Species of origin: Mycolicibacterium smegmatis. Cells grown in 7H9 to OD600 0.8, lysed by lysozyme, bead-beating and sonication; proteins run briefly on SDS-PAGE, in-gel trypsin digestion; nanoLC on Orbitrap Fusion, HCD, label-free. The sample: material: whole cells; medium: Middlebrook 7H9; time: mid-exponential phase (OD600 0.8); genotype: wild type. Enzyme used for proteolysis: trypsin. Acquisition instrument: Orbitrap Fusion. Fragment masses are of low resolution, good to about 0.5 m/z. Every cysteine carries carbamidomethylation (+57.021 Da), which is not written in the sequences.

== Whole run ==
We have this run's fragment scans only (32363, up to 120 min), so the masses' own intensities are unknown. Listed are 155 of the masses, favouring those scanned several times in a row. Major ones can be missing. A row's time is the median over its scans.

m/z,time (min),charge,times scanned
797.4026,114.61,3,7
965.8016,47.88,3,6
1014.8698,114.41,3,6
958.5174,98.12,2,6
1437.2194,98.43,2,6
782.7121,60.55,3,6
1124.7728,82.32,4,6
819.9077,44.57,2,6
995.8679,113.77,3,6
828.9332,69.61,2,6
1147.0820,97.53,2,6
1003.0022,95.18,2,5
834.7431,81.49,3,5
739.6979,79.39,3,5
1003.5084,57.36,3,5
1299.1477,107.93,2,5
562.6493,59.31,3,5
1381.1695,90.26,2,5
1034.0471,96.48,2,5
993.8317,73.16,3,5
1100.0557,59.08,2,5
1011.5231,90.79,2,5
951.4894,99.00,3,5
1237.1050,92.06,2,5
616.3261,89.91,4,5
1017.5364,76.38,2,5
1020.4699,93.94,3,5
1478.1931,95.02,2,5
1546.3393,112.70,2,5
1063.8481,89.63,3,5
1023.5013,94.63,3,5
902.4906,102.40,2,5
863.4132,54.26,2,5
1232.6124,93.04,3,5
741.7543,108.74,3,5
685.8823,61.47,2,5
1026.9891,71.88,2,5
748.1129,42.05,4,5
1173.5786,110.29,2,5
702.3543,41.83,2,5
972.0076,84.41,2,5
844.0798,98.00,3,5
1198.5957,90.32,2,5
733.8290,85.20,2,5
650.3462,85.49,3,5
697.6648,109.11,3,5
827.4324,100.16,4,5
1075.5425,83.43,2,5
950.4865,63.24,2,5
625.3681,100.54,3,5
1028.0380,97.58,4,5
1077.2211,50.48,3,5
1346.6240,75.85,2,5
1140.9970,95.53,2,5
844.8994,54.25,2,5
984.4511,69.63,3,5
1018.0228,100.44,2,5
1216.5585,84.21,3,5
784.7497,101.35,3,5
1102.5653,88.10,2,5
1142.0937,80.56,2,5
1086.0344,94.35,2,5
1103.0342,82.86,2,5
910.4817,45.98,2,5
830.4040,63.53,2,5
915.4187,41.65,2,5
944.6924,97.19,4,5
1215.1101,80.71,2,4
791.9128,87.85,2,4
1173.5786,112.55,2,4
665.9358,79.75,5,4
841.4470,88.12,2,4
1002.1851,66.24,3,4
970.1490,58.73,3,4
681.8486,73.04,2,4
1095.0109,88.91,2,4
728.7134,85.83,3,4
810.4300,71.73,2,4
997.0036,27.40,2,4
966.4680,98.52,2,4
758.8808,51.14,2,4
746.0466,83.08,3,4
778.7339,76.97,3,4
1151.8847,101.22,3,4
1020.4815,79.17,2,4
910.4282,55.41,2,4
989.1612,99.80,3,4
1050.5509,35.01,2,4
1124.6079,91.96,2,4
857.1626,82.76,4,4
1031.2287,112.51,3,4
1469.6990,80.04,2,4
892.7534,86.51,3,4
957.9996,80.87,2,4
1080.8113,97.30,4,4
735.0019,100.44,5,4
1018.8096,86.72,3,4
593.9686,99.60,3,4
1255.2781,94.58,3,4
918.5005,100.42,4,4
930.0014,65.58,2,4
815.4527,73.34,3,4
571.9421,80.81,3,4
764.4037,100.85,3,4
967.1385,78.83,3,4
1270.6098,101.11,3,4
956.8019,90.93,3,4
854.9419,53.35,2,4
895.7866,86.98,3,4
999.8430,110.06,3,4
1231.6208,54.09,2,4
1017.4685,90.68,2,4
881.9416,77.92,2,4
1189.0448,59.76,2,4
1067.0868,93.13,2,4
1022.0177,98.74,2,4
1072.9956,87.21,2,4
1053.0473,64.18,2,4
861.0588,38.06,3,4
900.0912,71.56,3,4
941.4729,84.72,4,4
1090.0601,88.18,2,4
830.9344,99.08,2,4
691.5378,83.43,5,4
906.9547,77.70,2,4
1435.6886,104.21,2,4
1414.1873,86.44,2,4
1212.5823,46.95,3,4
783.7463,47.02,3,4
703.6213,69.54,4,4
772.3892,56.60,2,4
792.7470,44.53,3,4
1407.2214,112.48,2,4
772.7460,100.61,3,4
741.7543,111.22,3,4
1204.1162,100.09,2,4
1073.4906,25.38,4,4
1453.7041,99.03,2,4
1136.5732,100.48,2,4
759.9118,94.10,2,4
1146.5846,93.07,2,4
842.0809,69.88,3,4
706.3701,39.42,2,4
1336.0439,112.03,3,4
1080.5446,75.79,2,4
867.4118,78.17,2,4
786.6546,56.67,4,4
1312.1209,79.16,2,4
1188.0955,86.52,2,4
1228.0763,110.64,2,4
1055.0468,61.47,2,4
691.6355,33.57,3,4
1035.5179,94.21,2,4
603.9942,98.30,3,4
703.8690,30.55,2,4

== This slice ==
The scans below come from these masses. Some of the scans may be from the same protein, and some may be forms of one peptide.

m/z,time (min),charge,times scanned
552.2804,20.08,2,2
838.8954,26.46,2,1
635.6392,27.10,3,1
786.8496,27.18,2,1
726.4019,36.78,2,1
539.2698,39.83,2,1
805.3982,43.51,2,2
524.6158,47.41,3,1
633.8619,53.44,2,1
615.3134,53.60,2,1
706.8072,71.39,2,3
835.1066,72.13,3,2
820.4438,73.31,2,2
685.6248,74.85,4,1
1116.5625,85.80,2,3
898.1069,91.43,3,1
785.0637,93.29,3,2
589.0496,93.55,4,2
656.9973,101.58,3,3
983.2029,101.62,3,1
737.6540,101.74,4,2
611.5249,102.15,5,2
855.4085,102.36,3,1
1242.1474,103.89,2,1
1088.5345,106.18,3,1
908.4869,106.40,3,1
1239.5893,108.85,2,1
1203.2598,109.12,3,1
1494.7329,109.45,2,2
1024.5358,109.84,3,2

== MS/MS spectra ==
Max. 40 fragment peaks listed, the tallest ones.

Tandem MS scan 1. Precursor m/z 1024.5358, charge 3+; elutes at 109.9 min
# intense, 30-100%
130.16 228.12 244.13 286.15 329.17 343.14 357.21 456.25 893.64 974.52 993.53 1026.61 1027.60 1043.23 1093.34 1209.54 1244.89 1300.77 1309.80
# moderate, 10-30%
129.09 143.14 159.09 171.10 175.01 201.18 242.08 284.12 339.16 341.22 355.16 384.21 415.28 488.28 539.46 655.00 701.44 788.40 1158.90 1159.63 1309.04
Ions assigned: 175.01 y1 +R; 488.28 y4 +SII; 1026.61 y10; 993.53 y19 2+; 1093.34 y21 2+ +TV; 1158.90 y22 2+ +M; 1209.54 y23 2+ +T; 1244.89 y24 2+ +A; 1309.04 y25 2+ +Q; 286.15 b3 +LDG; 357.21 b4 +A; 456.25 b5 +V; 384.21 y3-NH3; 339.16 b4-H2O; 201.18 a2 or y3 2+; 1027.60 y10 isotope
First choice: LDGAVQATMTVTVEIDGSEKPAAVAESIIR
Confidence: 90%
From: MaoC-like dehydratase (MSMEI_2149, I7G7I0)

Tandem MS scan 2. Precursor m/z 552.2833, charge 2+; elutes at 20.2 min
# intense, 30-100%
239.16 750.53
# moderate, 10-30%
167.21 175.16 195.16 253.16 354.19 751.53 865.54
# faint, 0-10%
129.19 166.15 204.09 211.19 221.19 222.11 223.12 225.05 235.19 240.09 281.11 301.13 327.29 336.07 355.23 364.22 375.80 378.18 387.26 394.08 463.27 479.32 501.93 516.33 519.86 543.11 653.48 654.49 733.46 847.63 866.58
Ions assigned: 175.16 y1 +R; 387.26 y3 +VL; 516.33 y4 +E; 653.48 y5 +H; 327.29 y5 2+; 750.53 y6 +P; 375.80 y6 2+; 865.54 y7 +D; 501.93 y8 2+ +H; 239.16 b2 +TH; 354.19 b3 +D; 733.46 y6-NH3; 221.19 b2-H2O; 211.19 a2; 355.23 b3 isotope; 654.49 y5 isotope; 751.53 y6 isotope; 866.58 y7 isotope
First choice: THDPHEVLR
Confidence: 99%
From: Riboflavin biosynthesis protein RibD (ribD, I7FD80)

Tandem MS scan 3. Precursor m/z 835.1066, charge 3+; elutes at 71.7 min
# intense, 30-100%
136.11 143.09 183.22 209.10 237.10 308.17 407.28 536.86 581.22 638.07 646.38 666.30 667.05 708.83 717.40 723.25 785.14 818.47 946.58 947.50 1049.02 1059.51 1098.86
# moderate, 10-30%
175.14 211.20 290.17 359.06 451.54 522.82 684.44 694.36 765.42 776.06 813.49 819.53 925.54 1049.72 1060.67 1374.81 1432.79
Ions assigned: 175.14 y1 +R; 646.38 y5; 717.40 y6 +A; 818.47 y7 +T; 946.58 y8 +Q; 1059.51 y9 +I; 1374.81 y12 +SDL; 785.14 y14 2+ +HG; 1049.02 y19 2+; 1098.86 y20 2+ +V; 308.17 b3 +AVH; 407.28 b4 +V; 765.42 b7 +KDD; 536.86 b10 2+ +GLH; 666.30 b13 2+ +GSD; 723.25 b14 2+ +L; 776.06 y14-H2O 2+; 290.17 b3-H2O; 143.09 a2; 359.06 y3 or y6 2+; 819.53 y7 isotope; 947.50 y8 isotope; 1060.67 y9 isotope
First choice: AVHVKDDGLHGSDLIQTAWTLAR
Confidence: 99%
From: Electron transfer flavoprotein subunit beta (etfB, I7G6A9)

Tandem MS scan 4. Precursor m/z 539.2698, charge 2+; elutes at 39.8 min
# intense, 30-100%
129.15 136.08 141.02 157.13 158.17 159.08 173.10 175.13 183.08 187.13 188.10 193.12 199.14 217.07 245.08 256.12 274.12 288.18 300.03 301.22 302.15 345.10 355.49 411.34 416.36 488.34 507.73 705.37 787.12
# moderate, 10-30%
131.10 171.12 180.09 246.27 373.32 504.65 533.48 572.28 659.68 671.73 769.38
Ions assigned: 175.13 y1 +R; 416.36 y4 +PSG; 157.13 b2 +GV; 129.15 a2
First choice: GVAESFAPSGR
Confidence: 35%
From: UDP-glucose 6-dehydrogenase (algD, A0R4U5), if the peptide is right

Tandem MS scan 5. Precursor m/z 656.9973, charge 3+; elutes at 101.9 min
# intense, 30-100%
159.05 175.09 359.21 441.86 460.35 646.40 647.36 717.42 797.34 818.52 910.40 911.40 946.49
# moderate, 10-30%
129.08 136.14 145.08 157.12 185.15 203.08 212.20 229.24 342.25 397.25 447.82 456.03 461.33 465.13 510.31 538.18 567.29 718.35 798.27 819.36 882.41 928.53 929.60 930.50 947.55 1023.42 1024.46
Against scan 3, this peptide measures about 534.33 Da lighter. Recurring here: scan 3's y1, y5, y6, y7 and y8. Moved by the same mass, divided by the ion's charge: that scan's b14 2+ to 456.03 (b9 2+ here).
Ions assigned: 175.09 y1 +R; 359.21 y3 +LA; 460.35 y4 +T; 646.40 y5 +W; 717.42 y6 +A; 818.52 y7 +T; 946.49 y8 +Q; 538.18 b5; 797.34 b8 +GSD; 910.40 b9 +L; 456.03 b9 2+; 1023.42 b10 +I; 157.12 y1-H2O; 229.24 y2-NH3; 928.53 y8-H2O; 203.08 a2; 567.29 a6 or b11-H2O 2+; 159.05 W immonium; 718.35 y6 isotope; 798.27 b8 isotope; 819.36 y7 isotope; 911.40 b9 isotope; 929.60 y8-H2O isotope; 947.55 y8 isotope; 1024.46 b10 isotope
First choice: DDGLHGSDLIQTAWTLAR
Confidence: 99%
From: Electron transfer flavoprotein subunit beta (etfB, I7G6A9)

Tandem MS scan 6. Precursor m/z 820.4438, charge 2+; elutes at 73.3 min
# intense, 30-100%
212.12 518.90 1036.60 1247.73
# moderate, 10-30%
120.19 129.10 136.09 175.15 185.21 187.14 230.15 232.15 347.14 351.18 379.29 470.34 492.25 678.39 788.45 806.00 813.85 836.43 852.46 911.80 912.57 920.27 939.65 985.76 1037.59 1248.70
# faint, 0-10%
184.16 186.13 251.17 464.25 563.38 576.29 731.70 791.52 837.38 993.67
Ions assigned: 175.15 y1 +R; 939.65 y9; 470.34 y9 2+; 1036.60 y10 +P; 518.90 y10 2+; 1247.73 y12 +PN; 129.10 b2 +GA; 230.15 b3 +T; 212.12 b3-H2O; 576.29 a6; 136.09 Y immonium; 1037.59 y10 isotope; 1248.70 y12 isotope
First choice: GATYPNPPVGAVILDR
Confidence: 99%
From: Riboflavin biosynthesis protein RibD (ribD, I7FD80)

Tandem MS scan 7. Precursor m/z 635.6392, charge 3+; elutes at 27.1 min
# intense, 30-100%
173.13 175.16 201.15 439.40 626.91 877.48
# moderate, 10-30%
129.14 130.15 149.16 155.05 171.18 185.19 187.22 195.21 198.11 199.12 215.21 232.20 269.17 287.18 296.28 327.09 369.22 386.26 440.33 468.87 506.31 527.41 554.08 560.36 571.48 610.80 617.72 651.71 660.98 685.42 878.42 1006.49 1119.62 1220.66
Ions assigned: 175.16 y1 +R; 232.20 y2 +G; 369.22 y3 +H; 185.19 y3 2+; 506.31 y4 +H; 877.48 y7 +PCN; 439.40 y7 2+; 1006.49 y8 +E; 1119.62 y9 +L; 560.36 y9 2+; 1220.66 y10 +T; 610.80 y10 2+; 201.15 b2 +AE; 685.42 b8; 215.21 y2-NH3; 173.13 a2; 287.18 a4; 878.42 y7 isotope
First choice: AEGGTAVVTLEPCNHHGR
Confidence: 99%
From: Riboflavin biosynthesis protein RibD (ribD, I7FD80)

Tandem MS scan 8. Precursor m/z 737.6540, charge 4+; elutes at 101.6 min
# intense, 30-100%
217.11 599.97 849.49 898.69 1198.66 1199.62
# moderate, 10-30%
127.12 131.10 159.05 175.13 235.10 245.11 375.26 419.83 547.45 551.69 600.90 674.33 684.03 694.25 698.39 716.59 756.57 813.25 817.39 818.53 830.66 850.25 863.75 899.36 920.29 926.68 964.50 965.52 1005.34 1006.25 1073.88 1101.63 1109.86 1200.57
Ions assigned: 175.13 y1 +R; 716.59 y5; 817.39 y6 +T; 964.50 y7 +F; 1101.63 y8 +H; 1198.66 y9 +P; 599.97 y9 2+; 756.57 y12 2+ +SLL; 813.25 y13 2+ +L; 863.75 y14 2+ +T; 920.29 y15 2+ +L; 1005.34 y17 2+ +GL; 1073.88 y18 2+ +H; 849.49 y23 3+; 159.05 b2 +TG; 698.39 y5-H2O; 131.10 a2; 375.26 a4; 818.53 y6 isotope; 1199.62 y9 isotope
First choice: TGPFGGTIAHGLLTLSLLPHFTHQLYR
Confidence: 99%
From: MaoC-like dehydratase (MSMEI_2149, I7G7I0)

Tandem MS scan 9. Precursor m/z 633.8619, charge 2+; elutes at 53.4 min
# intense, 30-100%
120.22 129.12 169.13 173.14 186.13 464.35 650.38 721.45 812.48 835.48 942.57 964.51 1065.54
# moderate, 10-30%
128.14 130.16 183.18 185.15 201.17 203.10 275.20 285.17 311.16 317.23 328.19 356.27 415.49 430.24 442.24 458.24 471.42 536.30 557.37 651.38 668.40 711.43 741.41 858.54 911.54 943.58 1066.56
Ions assigned: 442.24 y4; 557.37 y5 +D; 741.41 y7 +AL; 812.48 y8 +A; 911.54 y9 +V; 285.17 b3 +VAN; 356.27 b4 +A; 328.19 a4
First choice: VANAVAALDVAPR
Confidence: 90%
From: L-threonine aldolase (MSMEI_4344, I7GDH3)

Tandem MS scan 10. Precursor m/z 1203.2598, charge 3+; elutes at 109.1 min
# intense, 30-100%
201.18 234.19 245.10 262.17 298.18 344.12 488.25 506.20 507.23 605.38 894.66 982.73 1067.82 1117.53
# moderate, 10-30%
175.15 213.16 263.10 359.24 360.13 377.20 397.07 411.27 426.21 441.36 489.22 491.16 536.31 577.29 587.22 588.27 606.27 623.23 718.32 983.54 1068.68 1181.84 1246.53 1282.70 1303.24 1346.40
Ions assigned: 175.15 y1 +R; 359.24 y3 +AL; 488.25 y4 +E; 894.66 y7 +KYD; 1282.70 y11; 623.23 y17 3+; 982.73 y18 2+ +P; 1067.82 y20 2+ +GL; 1181.84 y22 2+ +EV; 1346.40 y25 2+ +SLE; 262.17 b2 +NF; 377.20 b3 +D; 506.20 b4 +E; 605.38 b5 +V; 718.32 b6 +I; 360.13 b3-NH3; 587.22 b5-H2O; 234.19 a2; 577.29 a5; 245.10 b2-NH3 or y4 2+; 1117.53 b10 or y21 2+; 1246.53 b11 or y23 2+; 507.23 b4 isotope; 606.27 b5 isotope
First choice: NFDEVIAQSLEEVGLPAELAEAATTDKYDEALR
Confidence: 99%
From: Uncharacterized protein (MSMEG_4688, A0R1B1)

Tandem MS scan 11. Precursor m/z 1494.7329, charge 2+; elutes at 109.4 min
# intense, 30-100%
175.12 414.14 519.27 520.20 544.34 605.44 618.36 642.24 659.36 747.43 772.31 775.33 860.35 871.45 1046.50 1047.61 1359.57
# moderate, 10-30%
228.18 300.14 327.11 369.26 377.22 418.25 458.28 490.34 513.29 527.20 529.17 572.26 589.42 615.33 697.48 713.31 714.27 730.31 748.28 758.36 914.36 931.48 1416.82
Ions assigned: 175.12 y1 +R; 418.25 y3 +QD; 519.27 y4 +T; 618.36 y5 +V; 747.43 y6 +E; 860.35 y7 +L; 1046.50 y8 +W; 1359.57 y11 +PTD; 1416.82 y12 +G; 589.42 b5; 775.33 b7 +DA; 730.31 y6-NH3; 458.28 b4-H2O; 572.26 b5-NH3; 758.36 b7-NH3; 871.45 b8-NH3; 931.48 a9; 520.20 y4 isotope; 748.28 y6 isotope; 1047.61 y8 isotope
First choice: VFDNLDALAAAAGTELGPTDWLEVTQDR
Confidence: 90%
From: MaoC-like dehydratase (MSMEI_2149, I7G7I0)

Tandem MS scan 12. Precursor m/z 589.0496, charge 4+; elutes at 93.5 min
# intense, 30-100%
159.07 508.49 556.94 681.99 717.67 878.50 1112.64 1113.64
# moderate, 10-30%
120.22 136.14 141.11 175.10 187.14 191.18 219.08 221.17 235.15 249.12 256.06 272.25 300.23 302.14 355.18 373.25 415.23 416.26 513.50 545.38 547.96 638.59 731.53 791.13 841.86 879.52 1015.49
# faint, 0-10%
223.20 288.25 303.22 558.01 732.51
Ions assigned: 175.10 y1 +R; 303.22 y2 +K; 545.38 y4 +EL; 731.53 y5 +W; 878.50 y6 +F; 1015.49 y7 +H; 508.49 y7 2+; 1112.64 y8 +P; 556.94 y8 2+; 638.59 y9 2+ +Y; 681.99 y10 2+ +S; 717.67 y11 2+ +A; 791.13 y12 2+ +F; 841.86 y13 2+ +T; 300.23 b2 +LW; 415.23 b3 +D; 272.25 a2; 120.22 F immonium; 136.14 Y immonium; 159.07 W immonium; 732.51 y5 isotope; 879.52 y6 isotope; 1113.64 y8 isotope
First choice: LWDASVTFASYPHFWELKR
Confidence: 99%
From: Uncharacterized protein (MSMEG_4688, A0R1B1)

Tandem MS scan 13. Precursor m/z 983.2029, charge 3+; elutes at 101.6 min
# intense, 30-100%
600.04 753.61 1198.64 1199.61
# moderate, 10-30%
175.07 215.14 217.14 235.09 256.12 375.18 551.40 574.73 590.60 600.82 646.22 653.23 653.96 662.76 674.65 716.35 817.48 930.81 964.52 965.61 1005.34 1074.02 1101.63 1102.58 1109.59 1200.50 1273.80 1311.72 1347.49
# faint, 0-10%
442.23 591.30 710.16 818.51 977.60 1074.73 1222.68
Same neutral mass as scan 8, in a different charge state and at about the same time. Shared peaks include that scan's y5, y6, y7, y8, y9, y9 2+, y17 2+ and y18 2+.
Ions assigned: 175.07 y1 +R; 716.35 y5; 817.48 y6 +T; 964.52 y7 +F; 1101.63 y8 +H; 551.40 y8 2+; 1198.64 y9 +P; 600.04 y9 2+; 1311.72 y10 +L; 1005.34 y17 2+; 1074.02 y18 2+ +H; 930.81 y25 3+; 256.12 b3 +TGP; 1109.59 b12; 1222.68 b13 +L; 442.23 b5-H2O; 753.61 b16-H2O 2+; 375.18 a4; 710.16 b15-H2O 2+ or y18-H2O 3+; 977.60 prec-H2O 3+; 818.51 y6 isotope; 965.61 y7 isotope; 1199.61 y9 isotope
First choice: TGPFGGTIAHGLLTLSLLPHFTHQLYR
Confidence: 99%
From: MaoC-like dehydratase (MSMEI_2149, I7G7I0)

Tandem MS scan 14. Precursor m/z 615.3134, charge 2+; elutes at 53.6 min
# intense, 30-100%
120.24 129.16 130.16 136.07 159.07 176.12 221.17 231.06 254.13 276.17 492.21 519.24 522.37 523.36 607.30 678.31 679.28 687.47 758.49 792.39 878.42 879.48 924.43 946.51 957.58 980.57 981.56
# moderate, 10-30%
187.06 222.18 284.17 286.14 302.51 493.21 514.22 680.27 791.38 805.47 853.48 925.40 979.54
Ions assigned: 687.47 y7; 758.49 y8 +A; 946.51 y10 +GM; 522.37 y11 2+ +P; 187.06 b2 +AD; 284.17 b3 +P; 129.16 y1-H2O; 514.22 y5-NH3; 159.07 a2
First choice: ADPGMAGVLAEAK
Confidence: 90%
From: Dihydropteroate synthase (folP1, I7GA22)

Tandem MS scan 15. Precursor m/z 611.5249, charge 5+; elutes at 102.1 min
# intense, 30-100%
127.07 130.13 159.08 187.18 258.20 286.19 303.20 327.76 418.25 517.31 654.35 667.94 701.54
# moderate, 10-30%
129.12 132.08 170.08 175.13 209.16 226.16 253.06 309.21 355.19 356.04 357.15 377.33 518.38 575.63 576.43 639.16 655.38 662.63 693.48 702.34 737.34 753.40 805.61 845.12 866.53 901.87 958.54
Ions assigned: 175.13 y1 +R; 303.20 y3 +GA; 418.25 y4 +D; 517.31 y5 +V; 654.35 y6 +H; 327.76 y6 2+; 753.40 y7 +V; 377.33 y7 2+; 866.53 y8 +L; 701.54 y13 2+; 805.61 y15 2+ +HA; 662.63 y18 3+ +FID; 286.19 b2 +VW; 258.20 a2; 575.63 y11 2+ or y16 3+; 159.08 W immonium; 518.38 y5 isotope; 655.38 y6 isotope
First choice: VWTPQTIKDFIDHAHDLGLLVHVDGAR
Confidence: 99%
From: L-threonine aldolase (MSMEI_4344, I7GDH3)

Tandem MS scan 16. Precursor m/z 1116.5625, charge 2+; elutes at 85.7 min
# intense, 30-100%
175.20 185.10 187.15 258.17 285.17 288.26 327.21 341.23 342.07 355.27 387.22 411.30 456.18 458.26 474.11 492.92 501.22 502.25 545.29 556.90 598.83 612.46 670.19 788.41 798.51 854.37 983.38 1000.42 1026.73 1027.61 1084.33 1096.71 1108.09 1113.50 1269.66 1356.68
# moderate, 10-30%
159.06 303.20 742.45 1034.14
Ions assigned: 175.20 y1 +R; 288.26 y2 +L; 798.51 y8; 1000.42 y10 +SD; 1113.50 y11 +L; 1269.66 y13 +GV; 1356.68 y14 +S; 185.10 b2-H2O
First choice: MASSGIEVTSGVLSDEVAGGPLR
Confidence: 90%
From: Riboflavin biosynthesis protein RibD (ribD, I7FD80)

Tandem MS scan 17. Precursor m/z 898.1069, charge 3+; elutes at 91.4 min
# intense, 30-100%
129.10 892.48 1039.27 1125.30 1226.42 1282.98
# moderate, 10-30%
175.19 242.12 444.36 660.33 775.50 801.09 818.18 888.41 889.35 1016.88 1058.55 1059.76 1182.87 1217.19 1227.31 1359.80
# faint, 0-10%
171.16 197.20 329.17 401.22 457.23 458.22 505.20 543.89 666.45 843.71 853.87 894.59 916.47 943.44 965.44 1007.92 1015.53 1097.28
Ions assigned: 175.19 y1 +R; 660.33 y5; 775.50 y6 +D; 888.41 y7 +L; 1058.55 y9 +AV; 801.09 y14 2+; 965.44 y17 2+ +TLD; 1039.27 y18 2+ +F; 1125.30 y20 2+ +GD; 1182.87 y21 2+ +D; 1226.42 y22 2+ +S; 1282.98 y23 2+ +L; 242.12 b2 +KL; 329.17 b3 +S; 444.36 b4 +D; 818.18 b15 2+; 853.87 b16 2+ +A; 1016.88 b19 2+ +VLD; 401.22 y3-NH3; 1217.19 y22-H2O 2+; 1359.80 b12-H2O; 1007.92 b19-H2O 2+; 892.48 prec-H2O 3+
First choice: KLSDGDFTLDREAADAVLDEINER
Confidence: 99%
From: Electron transfer flavoprotein subunit beta (etfB, I7G6A9)

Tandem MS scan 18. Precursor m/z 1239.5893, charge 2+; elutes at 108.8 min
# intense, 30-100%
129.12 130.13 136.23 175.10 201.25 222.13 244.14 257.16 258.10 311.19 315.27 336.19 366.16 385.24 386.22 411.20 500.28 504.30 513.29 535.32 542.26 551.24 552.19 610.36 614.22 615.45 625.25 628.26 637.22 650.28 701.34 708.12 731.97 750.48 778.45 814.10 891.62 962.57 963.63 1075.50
Ions assigned: 535.32 y4; 650.28 y5 +D; 778.45 y6 +Q; 891.62 y7 +L; 962.57 y8 +A; 1075.50 y9 +L; 366.16 b3 +SDY; 701.34 b6 +MGM[Oxidation]; 129.12 y1-H2O; 257.16 y2-H2O; 175.10 a2; 136.23 Y immonium
First choice: SDYMGM[Oxidation]LGTVMNSLALQDFLQK
Confidence: 40%
Also possible: SDYM[Oxidation]GMLGTVMNSLALQDFLQK (confidence 40%); SDYMGMLGTVM[Oxidation]NSLALQDFLQK (confidence 10%)
Too few site-determining ions to place the modification firmly.
From: Uridylate kinase (pyrH, A0QVD9)

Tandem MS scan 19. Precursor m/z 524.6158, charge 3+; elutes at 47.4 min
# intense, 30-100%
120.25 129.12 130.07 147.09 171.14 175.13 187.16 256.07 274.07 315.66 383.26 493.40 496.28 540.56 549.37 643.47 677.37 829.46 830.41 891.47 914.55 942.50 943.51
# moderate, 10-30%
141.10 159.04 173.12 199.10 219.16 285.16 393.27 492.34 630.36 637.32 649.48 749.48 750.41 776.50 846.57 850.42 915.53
Ions assigned: 147.09 y1 +K; 493.40 y4 +FAQ; 630.36 y5 +H; 315.66 y5 2+; 383.26 b3 +RPE; 496.28 b4 +L; 643.47 b5 +F; 829.46 b7 +EG; 942.50 b8 +I; 540.56 b9 2+ +H; 649.48 b11 2+ +FA; 129.12 a1 or y1-H2O; 120.25 F immonium; 830.41 b7 isotope; 943.51 b8 isotope
First choice: RPELFEGIHFAQK
Confidence: 99%
From: L-threonine aldolase (MSMEI_4344, I7GDH3)

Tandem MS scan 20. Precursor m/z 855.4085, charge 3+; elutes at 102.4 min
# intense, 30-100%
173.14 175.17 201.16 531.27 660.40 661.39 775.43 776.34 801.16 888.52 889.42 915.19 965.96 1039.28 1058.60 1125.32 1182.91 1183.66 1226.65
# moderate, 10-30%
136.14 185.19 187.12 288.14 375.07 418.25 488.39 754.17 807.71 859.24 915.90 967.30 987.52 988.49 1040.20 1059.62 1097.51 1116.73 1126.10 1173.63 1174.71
Compared with scan 17, this peptide measures about 128.10 Da lighter. The peaks in common include that scan's y5, y6, y7, y9, y14 2+, y18 2+, y20 2+ and y21 2+. Moved by the same mass, divided by the ion's charge: scan 17's b3 to 201.16 (b2 here), b15 2+ to 754.17 (b14 2+ here).
Ions assigned: 175.17 y1 +R; 418.25 y3 +NE; 531.27 y4 +I; 660.40 y5 +E; 775.43 y6 +D; 888.52 y7 +L; 987.52 y8 +V; 1058.60 y9 +A; 1173.63 y10 +D; 801.16 y14 2+; 915.19 y16 2+ +LD; 965.96 y17 2+ +T; 1039.28 y18 2+ +F; 1125.32 y20 2+ +GD; 1182.91 y21 2+ +D; 201.16 b2 +LS; 187.12 b4 2+ +DG; 488.39 b5 +D; 754.17 b14 2+; 173.14 a2; 288.14 a3; 661.39 y5 isotope; 776.34 y6 isotope; 889.42 y7 isotope; 988.49 y8 isotope; 1059.62 y9 isotope
First choice: LSDGDFTLDREAADAVLDEINER
Confidence: 99%
From: Electron transfer flavoprotein subunit beta (etfB, I7G6A9)

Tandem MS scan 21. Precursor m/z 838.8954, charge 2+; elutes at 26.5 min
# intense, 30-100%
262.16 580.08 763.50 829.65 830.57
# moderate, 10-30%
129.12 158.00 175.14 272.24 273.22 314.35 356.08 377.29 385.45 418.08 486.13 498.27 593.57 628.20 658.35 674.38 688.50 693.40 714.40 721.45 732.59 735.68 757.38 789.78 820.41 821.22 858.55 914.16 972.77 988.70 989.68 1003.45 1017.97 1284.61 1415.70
Ions assigned: 175.14 y1 +R; 262.16 y2 +S; 377.29 y3 +D; 1003.45 y9; 385.45 b3 +REV; 674.38 b6 +SSD; 593.57 b11 2+; 1415.70 b13 +DD; 129.12 a1; 829.65 prec-H2O 2+
First choice: REVSSDANVLNDDSR
Confidence: 90%
From: Riboflavin biosynthesis protein RibD (ribD, I7FD80)

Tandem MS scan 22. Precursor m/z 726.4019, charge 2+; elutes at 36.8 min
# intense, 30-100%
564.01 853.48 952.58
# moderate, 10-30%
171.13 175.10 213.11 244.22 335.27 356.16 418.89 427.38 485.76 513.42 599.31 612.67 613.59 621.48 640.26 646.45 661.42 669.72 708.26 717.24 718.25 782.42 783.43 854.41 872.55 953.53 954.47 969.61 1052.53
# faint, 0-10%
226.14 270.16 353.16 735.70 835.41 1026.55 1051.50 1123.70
Ions assigned: 175.10 y1 +R; 513.42 y4 +QPL; 564.01 y10 2+; 621.48 y11 2+ +D; 270.16 y2-H2O; 669.72 y5 or y12 2+
First choice: LPDGTLADRQPLR
Confidence: 90%
From: Riboflavin biosynthesis protein RibD (ribD, I7FD80)

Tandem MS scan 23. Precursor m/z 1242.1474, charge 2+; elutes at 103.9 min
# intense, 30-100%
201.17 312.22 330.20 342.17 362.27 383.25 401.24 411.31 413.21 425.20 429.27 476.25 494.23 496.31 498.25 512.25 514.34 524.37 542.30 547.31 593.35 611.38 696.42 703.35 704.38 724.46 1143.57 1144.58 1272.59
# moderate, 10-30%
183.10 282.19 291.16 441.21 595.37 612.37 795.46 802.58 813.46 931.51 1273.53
Ions assigned: 291.16 y3 +GSK; 362.27 y4 +A; 476.25 y5 +N; 547.31 y6 +A; 703.35 y8 +GV; 802.58 y9 +V; 931.51 y10 +E; 1143.57 y12 +PD; 1272.59 y13 +E; 330.20 b3 +EVT; 429.27 b4 +V; 542.30 b5 +L; 813.46 b8 +SLA; 312.22 b3-H2O; 411.31 b4-H2O; 524.37 b5-H2O; 611.38 b6-H2O; 724.46 b7-H2O; 795.46 b8-H2O; 201.17 a2; 401.24 a4; 514.34 a5; 612.37 b6-H2O isotope; 704.38 y8 isotope; 1144.58 y12 isotope; 1273.53 y13 isotope
First choice: EVTVLSLAEIGVEPDEVGVANAGSK
Confidence: 99%
From: Electron transfer flavoprotein subunit beta (etfB, I7G6A9)

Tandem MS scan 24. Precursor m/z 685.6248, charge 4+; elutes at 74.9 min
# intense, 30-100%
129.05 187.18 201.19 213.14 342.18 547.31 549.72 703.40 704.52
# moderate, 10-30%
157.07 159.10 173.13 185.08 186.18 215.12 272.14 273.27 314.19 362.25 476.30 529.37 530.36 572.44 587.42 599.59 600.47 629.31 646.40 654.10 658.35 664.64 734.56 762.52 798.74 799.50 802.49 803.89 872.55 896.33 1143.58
Compared with scan 23, this peptide measures about 256.19 Da heavier. Shared peaks include that scan's y4, y5, y6, y8, y9 and y12.
Ions assigned: 362.25 y4; 476.30 y5 +N; 547.31 y6 +A; 646.40 y7 +V; 703.40 y8 +G; 802.49 y9 +V; 1143.58 y12 +PDE; 572.44 y12 2+; 734.56 b14 2+; 529.37 y6-H2O; 530.36 y6-NH3; 629.31 y7-NH3; 762.52 y16-H2O 2+; 129.05 b2 2+ or y1-H2O; 704.52 y8 isotope
First choice: KKEVTVLSLAEIGVEPDEVGVANAGSK
Confidence: 90%
From: Electron transfer flavoprotein subunit beta (etfB, I7G6A9)

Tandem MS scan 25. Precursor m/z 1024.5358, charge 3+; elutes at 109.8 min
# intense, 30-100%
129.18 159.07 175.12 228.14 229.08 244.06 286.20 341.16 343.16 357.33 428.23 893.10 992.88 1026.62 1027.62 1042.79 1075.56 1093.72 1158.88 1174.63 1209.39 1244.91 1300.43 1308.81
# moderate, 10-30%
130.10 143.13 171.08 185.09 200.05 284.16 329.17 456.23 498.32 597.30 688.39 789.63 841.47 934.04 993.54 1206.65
Same precursor as scan 1 and at about the same time. Recurring here: scan 1's b4, b5, y1, y10, y22 2+, y23 2+, y24 2+ and y25 2+.
Ions assigned: 175.12 y1 +R; 688.39 y6; 1026.62 y10; 893.10 y17 2+; 992.88 y19 2+ +TV; 1042.79 y20 2+ +V; 1158.88 y22 2+ +MT; 1209.39 y23 2+ +T; 1244.91 y24 2+ +A; 1308.81 y25 2+ +Q; 229.08 b2 +LD; 286.20 b3 +G; 357.33 b4 +A; 456.23 b5 +V; 841.47 y8-NH3; 329.17 a4; 1027.62 y10 isotope
First choice: LDGAVQATMTVTVEIDGSEKPAAVAESIIR
Confidence: 90%
From: MaoC-like dehydratase (MSMEI_2149, I7G7I0)

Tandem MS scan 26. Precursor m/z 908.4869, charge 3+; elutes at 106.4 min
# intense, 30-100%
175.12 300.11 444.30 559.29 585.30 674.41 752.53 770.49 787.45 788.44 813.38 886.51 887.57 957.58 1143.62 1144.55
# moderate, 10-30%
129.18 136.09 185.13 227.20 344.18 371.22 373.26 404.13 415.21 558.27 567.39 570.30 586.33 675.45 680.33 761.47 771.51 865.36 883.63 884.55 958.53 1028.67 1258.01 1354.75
Ions assigned: 175.12 y1 +R; 373.26 y3 +VV; 444.30 y4 +A; 559.29 y5 +D; 674.41 y6 +D; 787.45 y7 +L; 886.51 y8 +V; 957.58 y9 +A; 1028.67 y10 +A; 1143.62 y11 +D; 570.30 b6; 770.49 b8 +TV; 883.63 b9 +L; 1354.75 b14; 752.53 b8-H2O; 675.45 y6 isotope; 788.44 y7 isotope; 887.57 y8 isotope; 958.53 y9 isotope; 1144.55 y11 isotope
First choice: LSGAQLTVLPSDDGLIDAAVLDDAVVR
Confidence: 99%
From: L-threonine aldolase (MSMEI_4344, I7GDH3)

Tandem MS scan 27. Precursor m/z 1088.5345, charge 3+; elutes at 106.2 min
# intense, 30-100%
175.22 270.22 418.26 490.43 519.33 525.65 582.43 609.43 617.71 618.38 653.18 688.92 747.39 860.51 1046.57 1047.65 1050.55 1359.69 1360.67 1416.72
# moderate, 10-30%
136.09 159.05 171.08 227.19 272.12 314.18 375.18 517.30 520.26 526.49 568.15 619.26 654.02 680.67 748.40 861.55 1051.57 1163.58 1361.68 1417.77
Against scan 11, this peptide measures about 275.13 Da heavier. The peaks in common include that scan's y3, y4, y5, y6, y7, y8, y11 and y12. Moved by the same mass: that scan's b7 to 1050.55 (b9 here).
Ions assigned: 175.22 y1 +R; 418.26 y3 +QD; 519.33 y4 +T; 618.38 y5 +V; 747.39 y6 +E; 860.51 y7 +L; 1046.57 y8 +W; 1359.69 y11 +PTD; 680.67 y11 2+; 1416.72 y12 +G; 375.18 b3 +M[Oxidation]KV; 490.43 b8 2+; 1050.55 b9 +A; 525.65 b9 2+; 1163.58 b10 +L; 582.43 b10 2+; 617.71 b11 2+ +A; 688.92 b13 2+ +AA; 272.12 y2-H2O; 159.05 W immonium; 520.26 y4 isotope; 619.26 y5 isotope; 748.40 y6 isotope; 861.55 y7 isotope; 1047.65 y8 isotope; 1051.57 b9 isotope; 1360.67 y11 isotope; 1417.77 y12 isotope
First choice: M[Oxidation]KVFDNLDALAAAAGTELGPTDWLEVTQDR
Confidence: 99%
From: MaoC-like dehydratase (MSMEI_2149, I7G7I0)

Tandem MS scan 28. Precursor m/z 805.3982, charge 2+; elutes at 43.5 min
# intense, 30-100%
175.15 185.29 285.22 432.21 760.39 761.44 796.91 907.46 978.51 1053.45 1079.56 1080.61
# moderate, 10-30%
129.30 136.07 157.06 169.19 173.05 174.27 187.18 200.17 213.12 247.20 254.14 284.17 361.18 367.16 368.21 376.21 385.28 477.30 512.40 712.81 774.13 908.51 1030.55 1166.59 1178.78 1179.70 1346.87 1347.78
Ions assigned: 376.21 y4; 477.30 y5 +T; 760.39 y8 +PDA; 907.46 y9 +F; 978.51 y10 +A; 1079.56 y11 +T; 1178.78 y12 +V; 157.06 b2 +VG; 285.22 b3 +Q; 432.21 b4 +M[Oxidation]; 761.44 y8 isotope; 908.51 y9 isotope; 1179.70 y12 isotope
First choice: VGQM[Oxidation]VTAFPDATAASK
Confidence: 99%
From: Probable serine/threonine-protein kinase PknH, putative (MSMEG_4595, A0R125)

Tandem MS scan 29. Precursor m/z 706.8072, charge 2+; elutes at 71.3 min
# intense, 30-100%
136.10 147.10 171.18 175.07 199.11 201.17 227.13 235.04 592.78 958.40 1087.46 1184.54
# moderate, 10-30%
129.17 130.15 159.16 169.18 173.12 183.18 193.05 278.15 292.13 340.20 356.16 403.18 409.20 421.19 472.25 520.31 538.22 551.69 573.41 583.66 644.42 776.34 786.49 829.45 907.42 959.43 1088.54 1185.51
Ions assigned: 147.10 y1 +K; 278.15 y2 +M; 409.20 y3 +M; 538.22 y4 +E; 829.45 y6 +YQ; 958.40 y7 +E; 1087.46 y8 +E; 1184.54 y9 +P; 592.78 y9 2+; 129.17 y1-H2O; 130.15 y1-NH3; 520.31 y4-H2O; 201.17 a2; 136.10 Y immonium; 959.43 y7 isotope; 1088.54 y8 isotope; 1185.51 y9 isotope
First choice: DLPEEYQEMMK
Confidence: 99%
From: Uncharacterized protein (MSMEG_4688, A0R1B1)

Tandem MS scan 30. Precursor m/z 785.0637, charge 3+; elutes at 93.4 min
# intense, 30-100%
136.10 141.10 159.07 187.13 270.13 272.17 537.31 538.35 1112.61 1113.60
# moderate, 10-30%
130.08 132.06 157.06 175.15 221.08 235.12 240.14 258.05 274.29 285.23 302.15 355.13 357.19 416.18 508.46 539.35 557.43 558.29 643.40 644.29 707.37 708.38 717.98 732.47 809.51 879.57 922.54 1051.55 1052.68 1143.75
Same neutral mass as scan 12, at another charge and at about the same time. Shared peaks include scan 12's y1, y7 2+ and y8.
Ions assigned: 175.15 y1 +R; 416.18 y3 +LK; 508.46 y7 2+; 1112.61 y8 +P; 157.06 y1-H2O; 285.23 y2-H2O; 708.38 y11-H2O 2+; 272.17 a2; 136.10 Y immonium; 159.07 W immonium
First choice: LWDASVTFASYPHFWELKR
Confidence: 60%
From: Uncharacterized protein (MSMEG_4688, A0R1B1), if the peptide is right

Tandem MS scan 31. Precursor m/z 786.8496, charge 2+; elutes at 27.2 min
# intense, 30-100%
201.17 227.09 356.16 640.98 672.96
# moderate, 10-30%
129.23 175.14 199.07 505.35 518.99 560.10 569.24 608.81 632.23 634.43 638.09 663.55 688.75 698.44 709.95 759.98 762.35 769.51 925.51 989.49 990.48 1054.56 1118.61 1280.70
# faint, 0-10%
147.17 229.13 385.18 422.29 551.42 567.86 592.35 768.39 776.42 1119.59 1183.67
Compared with scan 29, this peptide measures about 160.08 Da heavier. Recurring here: that scan's y1. Shifted by that mass, divided by the ion's charge: scan 29's y3 to 569.24 (y4 here), y4 to 698.44 (y5 here), y6 to 989.49 (y7 here), y7 to 1118.61 (y8 here), y9 2+ to 672.96 (y10 2+ here).
Ions assigned: 147.17 y1 +K; 422.29 y3 +M[Oxidation]K; 569.24 y4 +M[Oxidation]; 698.44 y5 +E; 989.49 y7 +YQ; 1118.61 y8 +E; 560.10 y8 2+; 672.96 y10 2+ +PE; 229.13 b2 +DL; 129.23 y1-H2O; 201.17 a2; 990.48 y7 isotope; 1119.59 y8 isotope
First choice: DLPEEYQEM[Oxidation]M[Oxidation]KK
Confidence: 99%
From: Uncharacterized protein (MSMEG_4688, A0R1B1)

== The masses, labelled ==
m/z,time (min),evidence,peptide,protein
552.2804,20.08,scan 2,THDPHEVLR,ribD
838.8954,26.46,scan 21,REVSSDANVLNDDSR,ribD
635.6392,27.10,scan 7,AEGGTAVVTLEPCNHHGR,ribD
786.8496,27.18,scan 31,DLPEEYQEM[Oxidation]M[Oxidation]KK,Uncharacterized protein (A0R1B1)
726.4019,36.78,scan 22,LPDGTLADRQPLR,ribD
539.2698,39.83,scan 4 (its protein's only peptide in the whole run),GVAESFAPSGR (only a guess),"algD, if the peptide is right (rests on one peptide)"
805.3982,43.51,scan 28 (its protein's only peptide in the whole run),VGQM[Oxidation]VTAFPDATAASK,"Probable serine/threonine-protein kinase PknH, putative (A0R125) (rests on one peptide)"
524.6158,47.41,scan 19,RPELFEGIHFAQK,L-threonine aldolase (I7GDH3)
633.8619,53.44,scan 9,VANAVAALDVAPR,L-threonine aldolase (I7GDH3)
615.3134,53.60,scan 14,ADPGMAGVLAEAK,folP1
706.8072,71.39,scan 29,DLPEEYQEMMK,Uncharacterized protein (A0R1B1)
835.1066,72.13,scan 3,AVHVKDDGLHGSDLIQTAWTLAR,etfB
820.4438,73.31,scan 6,GATYPNPPVGAVILDR,ribD
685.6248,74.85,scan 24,KKEVTVLSLAEIGVEPDEVGVANAGSK,etfB
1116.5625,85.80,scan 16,MASSGIEVTSGVLSDEVAGGPLR,ribD
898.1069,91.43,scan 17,KLSDGDFTLDREAADAVLDEINER,etfB
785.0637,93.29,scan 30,LWDASVTFASYPHFWELKR (uncertain),"Uncharacterized protein (A0R1B1), if the peptide is right"
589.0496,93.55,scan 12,LWDASVTFASYPHFWELKR,Uncharacterized protein (A0R1B1)
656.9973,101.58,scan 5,DDGLHGSDLIQTAWTLAR,etfB
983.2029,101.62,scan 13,TGPFGGTIAHGLLTLSLLPHFTHQLYR,MaoC-like dehydratase (I7G7I0)
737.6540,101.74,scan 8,TGPFGGTIAHGLLTLSLLPHFTHQLYR,MaoC-like dehydratase (I7G7I0)
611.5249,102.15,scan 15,VWTPQTIKDFIDHAHDLGLLVHVDGAR,L-threonine aldolase (I7GDH3)
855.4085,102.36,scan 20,LSDGDFTLDREAADAVLDEINER,etfB
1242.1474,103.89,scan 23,EVTVLSLAEIGVEPDEVGVANAGSK,etfB
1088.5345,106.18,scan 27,M[Oxidation]KVFDNLDALAAAAGTELGPTDWLEVTQDR,MaoC-like dehydratase (I7G7I0)
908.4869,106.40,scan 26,LSGAQLTVLPSDDGLIDAAVLDDAVVR,L-threonine aldolase (I7GDH3)
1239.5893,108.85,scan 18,SDYMGM[Oxidation]LGTVMNSLALQDFLQK (site uncertain),pyrH
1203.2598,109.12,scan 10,NFDEVIAQSLEEVGLPAELAEAATTDKYDEALR,Uncharacterized protein (A0R1B1)
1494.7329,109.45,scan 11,VFDNLDALAAAAGTELGPTDWLEVTQDR,MaoC-like dehydratase (I7G7I0)
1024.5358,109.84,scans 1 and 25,LDGAVQATMTVTVEIDGSEKPAAVAESIIR,MaoC-like dehydratase (I7G7I0)

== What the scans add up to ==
- Scans 1, 8, 11, 13, 25 and 27: 4 peptides of MaoC-like dehydratase (MSMEI_2149, I7G7I0). These scans cover residues 1-30, 53-79 and 118-147 of its 150 residues.
- Scans 2, 6, 7, 16, 21 and 22: 6 peptides of Riboflavin biosynthesis protein RibD (ribD, I7FD80). These scans cover residues 21-36, 66-83, 117-139, 211-223, 229-243 and 249-257 of its 335 residues.
- Scans 3, 5, 17, 20, 23 and 24: 6 peptides of Electron transfer flavoprotein subunit beta (etfB, I7G6A9). These scans cover residues 19-42, 85-107 and 201-227 of its 263 residues.
- Scans 9, 15, 19 and 26: 4 peptides of L-threonine aldolase (MSMEI_4344, I7GDH3). These scans cover residues 103-129, 152-191 and 219-231 of its 341 residues.
- Scans 10, 12, 29 and 31: 4 peptides of Uncharacterized protein (MSMEG_4688, A0R1B1). These scans cover residues 51-62, 100-132 and 175-193 of its 202 residues. Scan 30 may belong here too.